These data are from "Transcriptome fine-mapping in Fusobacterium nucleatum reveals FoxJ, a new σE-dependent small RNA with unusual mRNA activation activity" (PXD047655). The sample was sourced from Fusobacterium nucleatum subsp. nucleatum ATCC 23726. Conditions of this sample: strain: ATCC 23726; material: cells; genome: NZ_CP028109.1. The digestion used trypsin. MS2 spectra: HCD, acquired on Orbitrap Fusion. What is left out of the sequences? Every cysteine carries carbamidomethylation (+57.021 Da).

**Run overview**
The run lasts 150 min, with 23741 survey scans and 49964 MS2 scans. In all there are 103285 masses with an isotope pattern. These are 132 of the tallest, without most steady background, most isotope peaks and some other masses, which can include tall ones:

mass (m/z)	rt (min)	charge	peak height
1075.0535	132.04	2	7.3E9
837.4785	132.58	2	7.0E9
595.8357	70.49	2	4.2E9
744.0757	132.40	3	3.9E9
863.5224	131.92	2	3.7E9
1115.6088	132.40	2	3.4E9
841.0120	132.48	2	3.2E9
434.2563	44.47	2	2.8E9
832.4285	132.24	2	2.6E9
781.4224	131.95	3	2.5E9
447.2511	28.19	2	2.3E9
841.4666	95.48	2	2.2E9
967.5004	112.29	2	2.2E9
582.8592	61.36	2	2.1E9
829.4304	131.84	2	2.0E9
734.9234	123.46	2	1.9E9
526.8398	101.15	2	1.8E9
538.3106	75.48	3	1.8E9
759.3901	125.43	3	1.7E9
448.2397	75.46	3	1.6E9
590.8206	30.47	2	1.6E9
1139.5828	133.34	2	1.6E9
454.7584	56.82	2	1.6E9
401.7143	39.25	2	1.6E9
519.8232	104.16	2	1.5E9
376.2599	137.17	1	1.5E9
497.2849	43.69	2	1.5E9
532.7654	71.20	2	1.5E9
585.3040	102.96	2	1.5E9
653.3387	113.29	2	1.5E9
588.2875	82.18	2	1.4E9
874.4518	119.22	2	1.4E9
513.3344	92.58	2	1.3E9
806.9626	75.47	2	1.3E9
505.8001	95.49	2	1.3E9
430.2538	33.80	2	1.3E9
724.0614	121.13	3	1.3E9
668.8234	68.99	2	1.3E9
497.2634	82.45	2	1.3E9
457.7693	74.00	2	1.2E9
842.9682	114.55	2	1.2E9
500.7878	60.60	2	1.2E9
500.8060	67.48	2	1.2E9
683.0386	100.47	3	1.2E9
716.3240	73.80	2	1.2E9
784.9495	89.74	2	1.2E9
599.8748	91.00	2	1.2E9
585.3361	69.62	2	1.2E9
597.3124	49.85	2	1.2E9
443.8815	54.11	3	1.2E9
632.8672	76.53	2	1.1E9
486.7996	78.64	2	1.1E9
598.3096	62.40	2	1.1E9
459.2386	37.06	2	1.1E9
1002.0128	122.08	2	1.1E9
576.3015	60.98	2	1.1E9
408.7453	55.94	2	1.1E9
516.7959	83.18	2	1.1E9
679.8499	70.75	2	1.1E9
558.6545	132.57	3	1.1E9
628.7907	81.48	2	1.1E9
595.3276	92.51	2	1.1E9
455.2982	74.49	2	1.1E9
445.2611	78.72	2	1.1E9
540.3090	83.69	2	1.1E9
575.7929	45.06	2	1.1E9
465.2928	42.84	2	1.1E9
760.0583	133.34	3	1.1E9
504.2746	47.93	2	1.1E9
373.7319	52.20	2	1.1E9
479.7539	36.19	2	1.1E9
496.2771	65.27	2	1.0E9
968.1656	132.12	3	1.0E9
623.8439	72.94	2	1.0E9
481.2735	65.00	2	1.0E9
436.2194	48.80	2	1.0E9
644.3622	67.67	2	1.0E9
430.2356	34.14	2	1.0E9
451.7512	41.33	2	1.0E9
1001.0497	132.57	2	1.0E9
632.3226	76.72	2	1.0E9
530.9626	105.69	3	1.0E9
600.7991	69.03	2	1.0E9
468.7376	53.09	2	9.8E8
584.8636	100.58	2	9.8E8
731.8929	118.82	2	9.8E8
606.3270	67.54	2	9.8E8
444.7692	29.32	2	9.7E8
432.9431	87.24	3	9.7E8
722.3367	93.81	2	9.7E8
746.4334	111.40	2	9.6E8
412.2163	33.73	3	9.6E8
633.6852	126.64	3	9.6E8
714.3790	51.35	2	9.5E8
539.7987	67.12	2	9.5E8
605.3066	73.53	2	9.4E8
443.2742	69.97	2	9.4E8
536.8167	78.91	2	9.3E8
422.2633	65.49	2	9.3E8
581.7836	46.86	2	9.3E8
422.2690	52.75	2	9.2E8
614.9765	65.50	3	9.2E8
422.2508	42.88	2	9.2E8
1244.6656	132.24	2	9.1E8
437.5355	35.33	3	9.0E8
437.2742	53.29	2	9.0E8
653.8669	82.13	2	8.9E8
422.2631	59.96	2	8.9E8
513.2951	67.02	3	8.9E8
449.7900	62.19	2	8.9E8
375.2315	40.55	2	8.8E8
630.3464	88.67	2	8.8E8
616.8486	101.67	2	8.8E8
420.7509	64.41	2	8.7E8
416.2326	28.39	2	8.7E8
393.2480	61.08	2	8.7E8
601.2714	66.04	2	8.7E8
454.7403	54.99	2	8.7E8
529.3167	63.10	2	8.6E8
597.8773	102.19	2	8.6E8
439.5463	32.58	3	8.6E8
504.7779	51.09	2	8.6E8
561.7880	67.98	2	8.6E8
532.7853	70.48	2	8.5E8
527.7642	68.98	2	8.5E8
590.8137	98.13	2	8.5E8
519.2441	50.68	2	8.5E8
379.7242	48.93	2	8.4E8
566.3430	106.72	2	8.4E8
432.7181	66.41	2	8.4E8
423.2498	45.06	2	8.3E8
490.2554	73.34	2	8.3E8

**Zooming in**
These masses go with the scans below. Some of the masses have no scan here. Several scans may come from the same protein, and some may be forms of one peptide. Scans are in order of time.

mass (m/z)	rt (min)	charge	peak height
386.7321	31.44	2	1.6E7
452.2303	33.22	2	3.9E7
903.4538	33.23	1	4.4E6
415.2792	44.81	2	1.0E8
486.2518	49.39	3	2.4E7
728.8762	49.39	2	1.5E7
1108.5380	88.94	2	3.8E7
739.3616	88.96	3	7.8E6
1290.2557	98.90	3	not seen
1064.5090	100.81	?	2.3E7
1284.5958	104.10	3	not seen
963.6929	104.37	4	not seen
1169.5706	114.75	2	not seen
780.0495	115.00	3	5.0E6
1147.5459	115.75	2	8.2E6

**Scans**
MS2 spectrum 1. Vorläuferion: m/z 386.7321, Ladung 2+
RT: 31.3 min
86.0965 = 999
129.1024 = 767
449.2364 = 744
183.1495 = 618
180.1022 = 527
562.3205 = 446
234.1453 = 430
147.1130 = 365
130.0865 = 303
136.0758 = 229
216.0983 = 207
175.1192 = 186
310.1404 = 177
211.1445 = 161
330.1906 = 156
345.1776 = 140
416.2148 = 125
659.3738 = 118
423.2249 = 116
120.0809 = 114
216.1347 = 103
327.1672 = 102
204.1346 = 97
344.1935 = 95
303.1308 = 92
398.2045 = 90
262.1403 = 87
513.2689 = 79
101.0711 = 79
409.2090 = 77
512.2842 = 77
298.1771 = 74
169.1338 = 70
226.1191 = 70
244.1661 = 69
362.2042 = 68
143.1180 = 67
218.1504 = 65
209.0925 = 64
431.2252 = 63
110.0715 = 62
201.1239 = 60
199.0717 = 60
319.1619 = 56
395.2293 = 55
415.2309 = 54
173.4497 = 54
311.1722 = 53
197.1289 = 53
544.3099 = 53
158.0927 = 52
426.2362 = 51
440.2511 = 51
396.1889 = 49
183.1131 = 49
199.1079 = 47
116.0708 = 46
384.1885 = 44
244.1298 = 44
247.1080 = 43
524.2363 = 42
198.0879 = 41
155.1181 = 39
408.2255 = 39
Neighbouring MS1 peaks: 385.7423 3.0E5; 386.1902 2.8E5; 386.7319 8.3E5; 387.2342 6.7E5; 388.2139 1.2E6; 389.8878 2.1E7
Candidates, best first:
1. IPISQSK 0.98
Source protein: DUF4261 domain-containing protein (HMPREF0397_2040, D5RFQ5)
Interpreted peaks: imm. L/I at 86.0965; imm. Q at 101.0711; y1-H2O at 129.1024; y1-NH3 at 130.0865; y1 at 147.1130; int IS-H2O at 183.1131; a2 at 183.1495; int SQ-H2O at 198.0879; int IS at 201.1239; b2 at 211.1445; int SQ at 216.0983; y2-H2O at 216.1347; y2 at 234.1453; int PIS at 298.1771; int SQS at 303.1308; y6(2+) at 330.1906; y3-H2O at 344.1935; y3-NH3 at 345.1776; y3 at 362.2042; int ISQS at 416.2148; int PISQ at 426.2362; y4-H2O at 431.2252; y4 at 449.2364; int PISQS at 513.2689; y5-H2O at 544.3099; y5 at 562.3205; y6 at 659.3738

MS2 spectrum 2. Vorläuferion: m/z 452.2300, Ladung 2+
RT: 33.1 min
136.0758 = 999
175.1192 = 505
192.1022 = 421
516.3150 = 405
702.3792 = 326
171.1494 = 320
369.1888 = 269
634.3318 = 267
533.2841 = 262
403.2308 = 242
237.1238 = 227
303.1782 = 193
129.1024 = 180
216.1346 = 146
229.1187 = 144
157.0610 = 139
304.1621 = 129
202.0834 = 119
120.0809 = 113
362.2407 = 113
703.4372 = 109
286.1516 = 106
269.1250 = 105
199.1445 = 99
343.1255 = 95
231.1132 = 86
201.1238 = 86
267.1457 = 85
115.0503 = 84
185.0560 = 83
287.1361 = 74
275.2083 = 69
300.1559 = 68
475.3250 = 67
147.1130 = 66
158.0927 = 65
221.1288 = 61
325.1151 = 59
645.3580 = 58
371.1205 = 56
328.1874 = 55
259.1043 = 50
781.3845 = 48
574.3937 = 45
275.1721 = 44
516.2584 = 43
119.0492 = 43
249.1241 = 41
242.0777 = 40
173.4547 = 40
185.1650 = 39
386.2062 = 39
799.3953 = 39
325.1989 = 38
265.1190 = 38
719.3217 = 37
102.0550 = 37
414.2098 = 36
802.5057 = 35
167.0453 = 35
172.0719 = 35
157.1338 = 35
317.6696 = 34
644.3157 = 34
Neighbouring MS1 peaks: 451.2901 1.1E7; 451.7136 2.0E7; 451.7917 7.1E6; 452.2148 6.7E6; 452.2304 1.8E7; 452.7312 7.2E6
Candidates, best first:
1. SNGELVER 0.99
Source protein: 3-keto-5-aminohexanoate cleavage enzyme (kce, Q8RHX2)
Interpreted peaks: imm. E at 102.0550; y1-NH3 at 158.0927; y1 at 175.1192; b2-NH3 at 185.0560; b2 at 202.0834; b3-NH3 at 242.0777; b3 at 259.1043; y2-H2O at 286.1516; y2-NH3 at 287.1361; int GEL at 300.1559; y2 at 304.1621; b4-NH3 at 371.1205; y3-NH3 at 386.2062; y3 at 403.2308; y4 at 516.3150; y5 at 645.3580; y6 at 702.3792; y7-NH3 at 799.3953

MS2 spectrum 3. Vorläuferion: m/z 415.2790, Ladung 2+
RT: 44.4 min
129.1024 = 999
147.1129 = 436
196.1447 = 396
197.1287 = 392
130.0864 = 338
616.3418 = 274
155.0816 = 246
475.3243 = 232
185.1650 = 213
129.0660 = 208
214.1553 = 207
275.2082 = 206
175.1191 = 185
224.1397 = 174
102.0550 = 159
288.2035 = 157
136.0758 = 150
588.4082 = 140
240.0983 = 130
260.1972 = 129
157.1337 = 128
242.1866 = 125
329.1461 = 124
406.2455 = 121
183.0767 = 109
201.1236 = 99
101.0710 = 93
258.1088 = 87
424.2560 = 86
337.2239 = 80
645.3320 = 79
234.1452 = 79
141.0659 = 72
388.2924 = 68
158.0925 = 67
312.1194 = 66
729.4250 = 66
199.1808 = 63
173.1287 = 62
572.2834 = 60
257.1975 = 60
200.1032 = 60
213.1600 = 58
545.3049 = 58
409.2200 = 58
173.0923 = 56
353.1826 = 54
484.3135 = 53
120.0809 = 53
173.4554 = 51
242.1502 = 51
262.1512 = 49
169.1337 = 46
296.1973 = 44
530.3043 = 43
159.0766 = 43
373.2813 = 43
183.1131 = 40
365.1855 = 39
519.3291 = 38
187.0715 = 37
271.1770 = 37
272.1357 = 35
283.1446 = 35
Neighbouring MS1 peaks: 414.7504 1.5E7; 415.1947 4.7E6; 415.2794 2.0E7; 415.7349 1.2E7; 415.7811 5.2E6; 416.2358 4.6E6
Candidates, best first:
1. QILSLKK 0.50
2. QLISLKK 0.50
Mass alone cannot separate the I and L versions.
Source protein: 3-keto-5-aminohexanoate cleavage enzyme (kce, Q8RHX2)
Interpreted peaks (best match): a1 at 101.0710; y1-H2O at 129.1024; y1-NH3 at 130.0864; y1 at 147.1129; a2 at 214.1553; b2-H2O at 224.1397; b2 at 242.1502; y2-H2O at 257.1975; y2 at 275.2082; b3-H2O at 337.2239; y3 at 388.2924; b4-H2O at 424.2560; y4 at 475.3243; y5 at 588.4082

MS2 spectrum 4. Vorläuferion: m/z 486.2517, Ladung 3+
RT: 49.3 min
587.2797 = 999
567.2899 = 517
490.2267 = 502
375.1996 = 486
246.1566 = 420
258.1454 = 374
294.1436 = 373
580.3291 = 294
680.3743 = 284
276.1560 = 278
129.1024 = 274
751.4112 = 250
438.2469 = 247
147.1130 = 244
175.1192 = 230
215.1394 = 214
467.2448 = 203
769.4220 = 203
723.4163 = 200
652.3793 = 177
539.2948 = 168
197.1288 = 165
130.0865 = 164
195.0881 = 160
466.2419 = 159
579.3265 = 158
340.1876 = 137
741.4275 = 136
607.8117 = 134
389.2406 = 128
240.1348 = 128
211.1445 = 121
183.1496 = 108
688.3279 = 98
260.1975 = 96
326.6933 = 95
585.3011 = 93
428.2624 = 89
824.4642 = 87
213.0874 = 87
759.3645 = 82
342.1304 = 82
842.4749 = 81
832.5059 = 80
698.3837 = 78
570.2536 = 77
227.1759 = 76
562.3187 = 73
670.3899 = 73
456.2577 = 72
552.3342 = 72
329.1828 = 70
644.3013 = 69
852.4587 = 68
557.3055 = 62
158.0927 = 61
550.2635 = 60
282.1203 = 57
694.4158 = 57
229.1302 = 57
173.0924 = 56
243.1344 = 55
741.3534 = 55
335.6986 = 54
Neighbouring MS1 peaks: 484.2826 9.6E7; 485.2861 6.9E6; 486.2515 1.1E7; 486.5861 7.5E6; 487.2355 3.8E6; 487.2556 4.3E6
Candidates, best first:
1. ELGREIATPDEAR 0.99
Source protein: 3-keto-5-aminohexanoate cleavage enzyme (kce, Q8RHX2)
Interpreted peaks: y1-NH3 at 158.0927; int AT at 173.0924; y1 at 175.1192; int PD at 213.0874; a2 at 215.1394; y2-NH3 at 229.1302; b2 at 243.1344; y2 at 246.1566; y5(2+) at 294.1436; int PDE at 342.1304; y3 at 375.1996; a4 at 428.2624; b4-H2O at 438.2469; b4 at 456.2577; y4 at 490.2267; a5 at 557.3055; b5-H2O at 567.2899; y5-NH3 at 570.2536; b5 at 585.3011; y5 at 587.2797; y11(2+) at 607.8117; a6 at 670.3899; b6-H2O at 680.3743; y6 at 688.3279; b6 at 698.3837; y7-H2O at 741.3534; a7 at 741.4275; b7-H2O at 751.4112; y7 at 759.3645; b7 at 769.4220; b8-H2O at 852.4587

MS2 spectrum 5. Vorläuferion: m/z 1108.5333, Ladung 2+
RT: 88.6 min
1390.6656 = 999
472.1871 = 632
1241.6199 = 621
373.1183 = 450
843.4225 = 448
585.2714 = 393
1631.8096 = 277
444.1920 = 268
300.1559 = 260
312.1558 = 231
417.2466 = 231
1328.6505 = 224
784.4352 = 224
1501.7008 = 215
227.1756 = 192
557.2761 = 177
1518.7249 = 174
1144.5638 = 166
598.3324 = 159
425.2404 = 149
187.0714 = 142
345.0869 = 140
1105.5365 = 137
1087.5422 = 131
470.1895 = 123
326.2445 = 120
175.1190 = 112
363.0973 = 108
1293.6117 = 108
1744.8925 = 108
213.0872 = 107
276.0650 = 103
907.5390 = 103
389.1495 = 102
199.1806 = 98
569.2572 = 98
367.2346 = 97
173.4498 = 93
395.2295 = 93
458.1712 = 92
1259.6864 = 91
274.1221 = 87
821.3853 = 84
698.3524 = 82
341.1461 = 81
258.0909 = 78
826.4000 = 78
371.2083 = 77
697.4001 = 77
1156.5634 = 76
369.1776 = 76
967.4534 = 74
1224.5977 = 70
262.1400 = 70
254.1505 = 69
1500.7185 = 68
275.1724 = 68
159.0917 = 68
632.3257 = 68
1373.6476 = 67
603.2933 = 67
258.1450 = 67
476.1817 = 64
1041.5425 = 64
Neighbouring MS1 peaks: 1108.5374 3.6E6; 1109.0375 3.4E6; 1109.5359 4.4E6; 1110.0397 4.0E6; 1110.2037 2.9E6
Candidates, best first:
1. CPDVIIQPSTGGAVGMTDLER 0.90
Source protein: 3-keto-5-aminohexanoate cleavage enzyme (kce, Q8RHX2)
Interpreted peaks: y1 at 175.1190; int II-CO at 199.1806; int PD at 213.0872; int II at 227.1756; b2 at 258.0909; int PDV at 312.1558; int VII at 326.2445; b3 at 373.1183; y3 at 417.2466; int PDVI at 425.2404; a4 at 444.1920; b4 at 472.1871; a5 at 557.2761; b5 at 585.2714; b6 at 698.3524; y7 at 821.3853; y11 at 1105.5365; y13 at 1293.6117; y14-NH3 at 1373.6476; y14 at 1390.6656; y15-H2O at 1500.7185; y15-NH3 at 1501.7008; y15 at 1518.7249; y16 at 1631.8096; y17 at 1744.8925

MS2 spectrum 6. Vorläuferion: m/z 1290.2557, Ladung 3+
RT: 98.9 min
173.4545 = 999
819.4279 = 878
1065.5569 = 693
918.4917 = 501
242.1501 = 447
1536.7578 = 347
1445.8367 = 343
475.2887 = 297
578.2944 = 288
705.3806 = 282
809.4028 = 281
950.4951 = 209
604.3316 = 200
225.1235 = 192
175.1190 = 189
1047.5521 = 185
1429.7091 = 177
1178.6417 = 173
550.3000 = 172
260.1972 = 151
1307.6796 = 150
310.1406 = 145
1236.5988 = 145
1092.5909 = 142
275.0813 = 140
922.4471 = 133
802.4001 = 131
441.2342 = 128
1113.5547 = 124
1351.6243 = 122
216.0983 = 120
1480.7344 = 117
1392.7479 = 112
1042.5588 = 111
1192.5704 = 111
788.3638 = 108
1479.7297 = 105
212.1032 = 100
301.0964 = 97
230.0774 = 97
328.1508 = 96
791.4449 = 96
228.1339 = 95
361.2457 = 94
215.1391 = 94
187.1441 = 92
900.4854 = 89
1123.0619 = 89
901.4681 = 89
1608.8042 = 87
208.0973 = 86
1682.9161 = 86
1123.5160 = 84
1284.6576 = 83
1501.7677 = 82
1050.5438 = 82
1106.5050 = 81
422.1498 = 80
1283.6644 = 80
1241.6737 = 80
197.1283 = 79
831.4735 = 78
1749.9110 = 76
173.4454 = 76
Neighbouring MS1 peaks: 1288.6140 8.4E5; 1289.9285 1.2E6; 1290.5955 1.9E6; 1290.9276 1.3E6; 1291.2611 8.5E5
Candidates, best first:
1. LQPTELHPEM(ox)ATLDCGTCNFGGDEIFVNTENTIK isolated at M+1 0.75
2. LQPTELHPEM(ox)ATLDCGTCN(deam)FGGDEIFVNTENTIK 0.10
Either deamidation, or the instrument picked a heavier isotope.
Source protein: 3-keto-5-aminohexanoate cleavage enzyme (kce, Q8RHX2)
Interpreted peaks (best match): int TL-CO at 187.1441; int TL-H2O at 197.1283; int TL at 215.1391; int NT at 216.0983; b2-NH3 at 225.1235; int GGD at 230.0774; b2 at 242.1501; y2 at 260.1972; int CN at 275.0813; int PTE-H2O at 310.1406; int PTE at 328.1508; y3 at 361.2457; int CNF at 422.1498; int PTEL at 441.2342; y4 at 475.2887; int PTELH at 578.2944; y5 at 604.3316; y6 at 705.3806; y8-H2O at 900.4854; y8-NH3 at 901.4681; y8 at 918.4917; y9-H2O at 1047.5521; y9 at 1065.5569; y10 at 1178.6417; b10 at 1192.5704; y11 at 1307.6796; y13 at 1479.7297; y13 13C at 1480.7344; y14 at 1536.7578

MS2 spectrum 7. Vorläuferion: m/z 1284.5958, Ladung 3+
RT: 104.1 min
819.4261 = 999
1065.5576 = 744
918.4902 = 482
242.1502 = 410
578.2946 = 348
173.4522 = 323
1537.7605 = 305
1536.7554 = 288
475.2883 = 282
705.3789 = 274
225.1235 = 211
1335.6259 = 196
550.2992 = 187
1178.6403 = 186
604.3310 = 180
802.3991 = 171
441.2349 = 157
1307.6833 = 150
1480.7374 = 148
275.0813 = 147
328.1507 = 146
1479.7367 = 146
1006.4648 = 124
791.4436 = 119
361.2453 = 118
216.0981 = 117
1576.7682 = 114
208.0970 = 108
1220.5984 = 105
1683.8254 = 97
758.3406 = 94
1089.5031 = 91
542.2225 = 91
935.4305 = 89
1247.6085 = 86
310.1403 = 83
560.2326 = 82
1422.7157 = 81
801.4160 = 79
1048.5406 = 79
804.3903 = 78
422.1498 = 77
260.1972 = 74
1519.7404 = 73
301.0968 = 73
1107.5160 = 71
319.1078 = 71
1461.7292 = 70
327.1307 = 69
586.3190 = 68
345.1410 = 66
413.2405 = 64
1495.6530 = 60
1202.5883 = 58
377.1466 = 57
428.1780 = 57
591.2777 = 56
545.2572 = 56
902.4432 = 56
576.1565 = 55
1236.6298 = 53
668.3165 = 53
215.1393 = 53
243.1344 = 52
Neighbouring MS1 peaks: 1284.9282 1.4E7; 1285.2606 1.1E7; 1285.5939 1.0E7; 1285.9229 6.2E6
Candidates, best first:
1. LQPTELHPEMATLDCGTCNFGGDEIFVNTENTIK 0.99
Source protein: 3-keto-5-aminohexanoate cleavage enzyme (kce, Q8RHX2)
Interpreted peaks: int TL at 215.1393; int NT at 216.0981; b2-NH3 at 225.1235; b2 at 242.1502; int EL at 243.1344; y2 at 260.1972; int CN at 275.0813; int CGT-H2O at 301.0968; int PTE-H2O at 310.1403; int CGT at 319.1078; int NTE-H2O at 327.1307; int PTE at 328.1507; int NTE at 345.1410; y3 at 361.2453; int FGGD at 377.1466; int CNF at 422.1498; int PTEL at 441.2349; y4 at 475.2883; int PTELH at 578.2946; y5-H2O at 586.3190; y5 at 604.3310; y6 at 705.3789; y8 at 918.4902; y9-NH3 at 1048.5406; y9 at 1065.5576; y10 at 1178.6403; b11 at 1247.6085; y11 at 1307.6833; y12 at 1422.7157; b13 at 1461.7292; y13 at 1479.7367; y13 13C at 1480.7374; y14-NH3 at 1519.7404; y14 at 1536.7554; y14 13C at 1537.7605; b14 at 1576.7682; y15 at 1683.8254

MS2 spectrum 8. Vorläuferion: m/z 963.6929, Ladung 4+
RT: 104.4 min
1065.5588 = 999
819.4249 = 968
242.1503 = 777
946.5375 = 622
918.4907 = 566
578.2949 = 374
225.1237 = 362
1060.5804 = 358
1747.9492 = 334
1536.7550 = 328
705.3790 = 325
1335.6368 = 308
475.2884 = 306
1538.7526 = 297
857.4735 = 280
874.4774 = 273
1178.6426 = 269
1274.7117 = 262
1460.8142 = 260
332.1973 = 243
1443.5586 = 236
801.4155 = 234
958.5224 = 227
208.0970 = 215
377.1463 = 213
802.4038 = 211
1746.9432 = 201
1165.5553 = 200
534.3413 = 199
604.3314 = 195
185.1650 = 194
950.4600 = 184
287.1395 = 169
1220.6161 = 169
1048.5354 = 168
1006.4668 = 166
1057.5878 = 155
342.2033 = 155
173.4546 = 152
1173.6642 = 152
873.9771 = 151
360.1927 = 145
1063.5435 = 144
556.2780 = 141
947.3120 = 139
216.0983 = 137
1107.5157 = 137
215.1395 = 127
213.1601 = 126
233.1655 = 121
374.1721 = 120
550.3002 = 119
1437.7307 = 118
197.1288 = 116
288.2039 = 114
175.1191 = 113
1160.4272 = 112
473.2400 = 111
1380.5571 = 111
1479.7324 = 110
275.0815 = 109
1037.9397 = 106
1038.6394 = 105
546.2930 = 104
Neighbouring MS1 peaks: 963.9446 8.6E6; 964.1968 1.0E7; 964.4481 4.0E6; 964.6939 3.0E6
The same neutral mass as scan 7, at another charge and at about the same time. Shared peaks include scan 7's y4, y5, y6, y8, y9, y10, y13 and y14.
Candidates, best first:
1. LQPTELHPEMATLDCGTCNFGGDEIFVNTENTIK 0.90
Source protein: 3-keto-5-aminohexanoate cleavage enzyme (kce, Q8RHX2)
Interpreted peaks: b2-NH3 at 225.1237; b2 at 242.1503; int FGGD at 377.1463; y4 at 475.2884; int PTELH at 578.2949; y5 at 604.3314; y6 at 705.3790; b7-NH3 at 802.4038; y8 at 918.4907; y9-NH3 at 1048.5354; y9 at 1065.5588; y10 at 1178.6426; y13 at 1479.7324; y14 at 1536.7550
Probably mixed in: IVEFTDYVTPNLALSDK (2+, m/z 963.00): b2 at 213.1601; b3 at 342.2033; y8 at 857.4735; y9 at 958.5224; y10 at 1057.5878

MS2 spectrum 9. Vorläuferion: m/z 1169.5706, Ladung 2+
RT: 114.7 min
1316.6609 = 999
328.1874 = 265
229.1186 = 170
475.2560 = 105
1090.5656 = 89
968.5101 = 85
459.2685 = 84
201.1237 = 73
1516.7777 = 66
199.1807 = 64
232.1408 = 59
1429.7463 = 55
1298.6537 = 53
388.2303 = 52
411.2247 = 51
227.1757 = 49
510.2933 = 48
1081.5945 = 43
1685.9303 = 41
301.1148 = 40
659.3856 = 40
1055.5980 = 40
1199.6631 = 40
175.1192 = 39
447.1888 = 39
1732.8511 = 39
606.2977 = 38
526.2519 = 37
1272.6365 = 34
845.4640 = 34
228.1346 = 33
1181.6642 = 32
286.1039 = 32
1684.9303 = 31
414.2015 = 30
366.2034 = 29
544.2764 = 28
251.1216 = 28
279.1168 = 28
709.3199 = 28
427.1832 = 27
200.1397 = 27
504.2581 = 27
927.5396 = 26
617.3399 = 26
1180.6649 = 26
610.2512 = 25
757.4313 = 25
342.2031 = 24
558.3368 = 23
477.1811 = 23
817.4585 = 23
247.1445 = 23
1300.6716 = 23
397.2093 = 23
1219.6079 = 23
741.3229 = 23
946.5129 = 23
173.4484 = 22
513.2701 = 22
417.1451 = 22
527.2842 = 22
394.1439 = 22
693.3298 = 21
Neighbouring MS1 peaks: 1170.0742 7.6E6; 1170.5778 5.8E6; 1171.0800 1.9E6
Candidates, best first:
1. DLVFMSESIPEGSTWTVAGVGR 0.99
Source protein: 3-keto-5-aminohexanoate cleavage enzyme (kce, Q8RHX2)
Interpreted peaks: y1 at 175.1192; a2 at 201.1237; int VAG at 228.1346; b2 at 229.1186; y2 at 232.1408; int VF at 247.1445; int FM-CO at 251.1216; int FM at 279.1168; b3 at 328.1874; y4 at 388.2303; int IPEG at 397.2093; y5 at 459.2685; b4 at 475.2560; y6 at 558.3368; b5 at 606.2977; y7 at 659.3856; b6 at 693.3298; y8 at 845.4640; y9 at 946.5129; y11 at 1090.5656; y12 at 1219.6079; y13-H2O at 1298.6537; y13 at 1316.6609; y14 at 1429.7463; y15 at 1516.7777; y17 at 1732.8511

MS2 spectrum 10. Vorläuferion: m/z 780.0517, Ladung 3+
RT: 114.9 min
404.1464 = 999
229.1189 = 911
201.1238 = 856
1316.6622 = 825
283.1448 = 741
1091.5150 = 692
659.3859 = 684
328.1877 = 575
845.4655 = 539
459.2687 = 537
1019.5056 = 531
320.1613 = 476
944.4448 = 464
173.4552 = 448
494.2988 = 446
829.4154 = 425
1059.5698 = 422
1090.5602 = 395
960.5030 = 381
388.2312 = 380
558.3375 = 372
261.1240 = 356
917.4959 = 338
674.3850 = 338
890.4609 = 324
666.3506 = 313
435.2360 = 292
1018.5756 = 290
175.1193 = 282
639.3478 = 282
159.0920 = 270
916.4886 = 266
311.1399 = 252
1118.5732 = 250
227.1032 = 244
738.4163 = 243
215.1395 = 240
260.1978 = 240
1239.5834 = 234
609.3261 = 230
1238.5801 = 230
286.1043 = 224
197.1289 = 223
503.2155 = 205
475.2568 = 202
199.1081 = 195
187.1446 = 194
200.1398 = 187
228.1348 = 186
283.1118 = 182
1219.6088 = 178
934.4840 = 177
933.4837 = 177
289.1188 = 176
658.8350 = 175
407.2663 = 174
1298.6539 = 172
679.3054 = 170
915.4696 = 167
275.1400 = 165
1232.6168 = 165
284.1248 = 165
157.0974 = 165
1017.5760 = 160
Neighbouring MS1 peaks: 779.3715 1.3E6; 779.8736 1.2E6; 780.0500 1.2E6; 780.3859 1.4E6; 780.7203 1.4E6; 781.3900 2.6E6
The same neutral mass as scan 9, in a different charge state and at about the same time. Shared peaks include that scan's y4, y5, y6, y7, y8, y11, y12 and y13.
Candidates, best first:
1. DLVFMSESIPEGSTWTVAGVGR 0.99
Source protein: 3-keto-5-aminohexanoate cleavage enzyme (kce, Q8RHX2)
Interpreted peaks: imm. W at 159.0920; y1 at 175.1193; a2 at 201.1238; int VAG at 228.1348; b2 at 229.1189; int PEG at 284.1248; b3 at 328.1877; y4 at 388.2312; y5 at 459.2687; b4 at 475.2568; y6 at 558.3375; y13(2+) at 658.8350; y7 at 659.3859; y8 at 845.4655; y11 at 1090.5602; y12 at 1219.6088; y13-H2O at 1298.6539; y13 at 1316.6622

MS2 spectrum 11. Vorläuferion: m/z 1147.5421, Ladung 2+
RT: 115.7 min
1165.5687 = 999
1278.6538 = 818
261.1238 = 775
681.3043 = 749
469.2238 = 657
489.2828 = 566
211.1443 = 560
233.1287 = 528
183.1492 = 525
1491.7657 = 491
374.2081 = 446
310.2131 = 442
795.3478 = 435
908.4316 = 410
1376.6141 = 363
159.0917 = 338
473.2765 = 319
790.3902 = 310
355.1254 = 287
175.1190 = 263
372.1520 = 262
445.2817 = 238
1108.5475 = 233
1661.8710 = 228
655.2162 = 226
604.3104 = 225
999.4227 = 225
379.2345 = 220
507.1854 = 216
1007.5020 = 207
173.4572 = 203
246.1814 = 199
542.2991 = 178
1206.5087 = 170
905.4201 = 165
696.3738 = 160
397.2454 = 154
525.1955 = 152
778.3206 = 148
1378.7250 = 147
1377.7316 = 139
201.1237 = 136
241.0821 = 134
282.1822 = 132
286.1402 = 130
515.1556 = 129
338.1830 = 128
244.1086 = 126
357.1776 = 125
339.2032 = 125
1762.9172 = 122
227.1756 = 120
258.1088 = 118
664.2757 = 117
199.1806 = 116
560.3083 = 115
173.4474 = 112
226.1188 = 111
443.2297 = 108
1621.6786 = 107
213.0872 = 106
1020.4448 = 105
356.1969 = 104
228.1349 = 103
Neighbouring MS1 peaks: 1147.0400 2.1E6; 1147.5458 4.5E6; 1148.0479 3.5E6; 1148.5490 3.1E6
Candidates, best first:
1. QENCTGINVLGTVLNPDMYR 0.90
Source protein: DUF4261 domain-containing protein (HMPREF0397_2040, D5RFQ5)
Interpreted peaks: y1 at 175.1190; int TV at 201.1237; int PD at 213.0872; int IN at 228.1349; b2-NH3 at 241.0821; b2 at 258.1088; y2 at 338.1830; b3-NH3 at 355.1254; b3 at 372.1520; y3 at 469.2238; b4-NH3 at 515.1556; y5-NH3 at 664.2757; y5 at 681.3043; y6-NH3 at 778.3206; y6 at 795.3478; y7 at 908.4316; b9-NH3 at 999.4227; y8 at 1007.5020; y9 at 1108.5475; y10 at 1165.5687; y11 at 1278.6538; y12 at 1377.7316; y12 13C at 1378.7250; y13 at 1491.7657; y15 at 1661.8710; y16 at 1762.9172
Probably mixed in: YPIVSIEDGLGEDDWDGWVK (2+, m/z 1147.04): y2 at 246.1814; b2 at 261.1238; b3 at 374.2081; b4 at 473.2765; y4 at 489.2828; b5 at 560.3083; y5 at 604.3104; y6 at 790.3902; y7 at 905.4201; y8 at 1020.4448; y10 at 1206.5087; y12 at 1376.6141

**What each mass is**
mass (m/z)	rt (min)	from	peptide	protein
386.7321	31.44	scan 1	IPISQSK	DUF4261 domain-containing protein (D5RFQ5)
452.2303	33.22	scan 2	SNGELVER	kce
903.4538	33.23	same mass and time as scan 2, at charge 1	SNGELVER	kce
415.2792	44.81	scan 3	QILSLKK (I or L uncertain)	kce
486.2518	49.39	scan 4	ELGREIATPDEAR	kce
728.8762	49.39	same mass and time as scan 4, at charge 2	ELGREIATPDEAR	kce
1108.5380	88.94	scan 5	CPDVIIQPSTGGAVGMTDLER	kce
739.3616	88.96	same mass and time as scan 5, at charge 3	CPDVIIQPSTGGAVGMTDLER	kce
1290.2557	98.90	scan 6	LQPTELHPEM(ox)ATLDCGTCNFGGDEIFVNTENTIK isolated at M+1 (uncertain)	kce
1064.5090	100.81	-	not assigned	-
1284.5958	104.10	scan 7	LQPTELHPEMATLDCGTCNFGGDEIFVNTENTIK	kce
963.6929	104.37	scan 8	LQPTELHPEMATLDCGTCNFGGDEIFVNTENTIK	kce
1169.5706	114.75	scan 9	DLVFMSESIPEGSTWTVAGVGR	kce
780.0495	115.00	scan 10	DLVFMSESIPEGSTWTVAGVGR	kce
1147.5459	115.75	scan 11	QENCTGINVLGTVLNPDMYR	DUF4261 domain-containing protein (D5RFQ5)

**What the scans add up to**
- Scans 1 and 11: 2 peptides of DUF4261 domain-containing protein (HMPREF0397_2040, D5RFQ5). These scans cover residues 120-139 and 228-234 of its 247 residues.
- Scans 2, 3, 4, 5, 6, 7, 8, 9 and 10: 6 peptides of 3-keto-5-aminohexanoate cleavage enzyme (kce, Q8RHX2). These scans cover residues 75-129, 184-205, 239-246 and 253-272 of its 272 residues.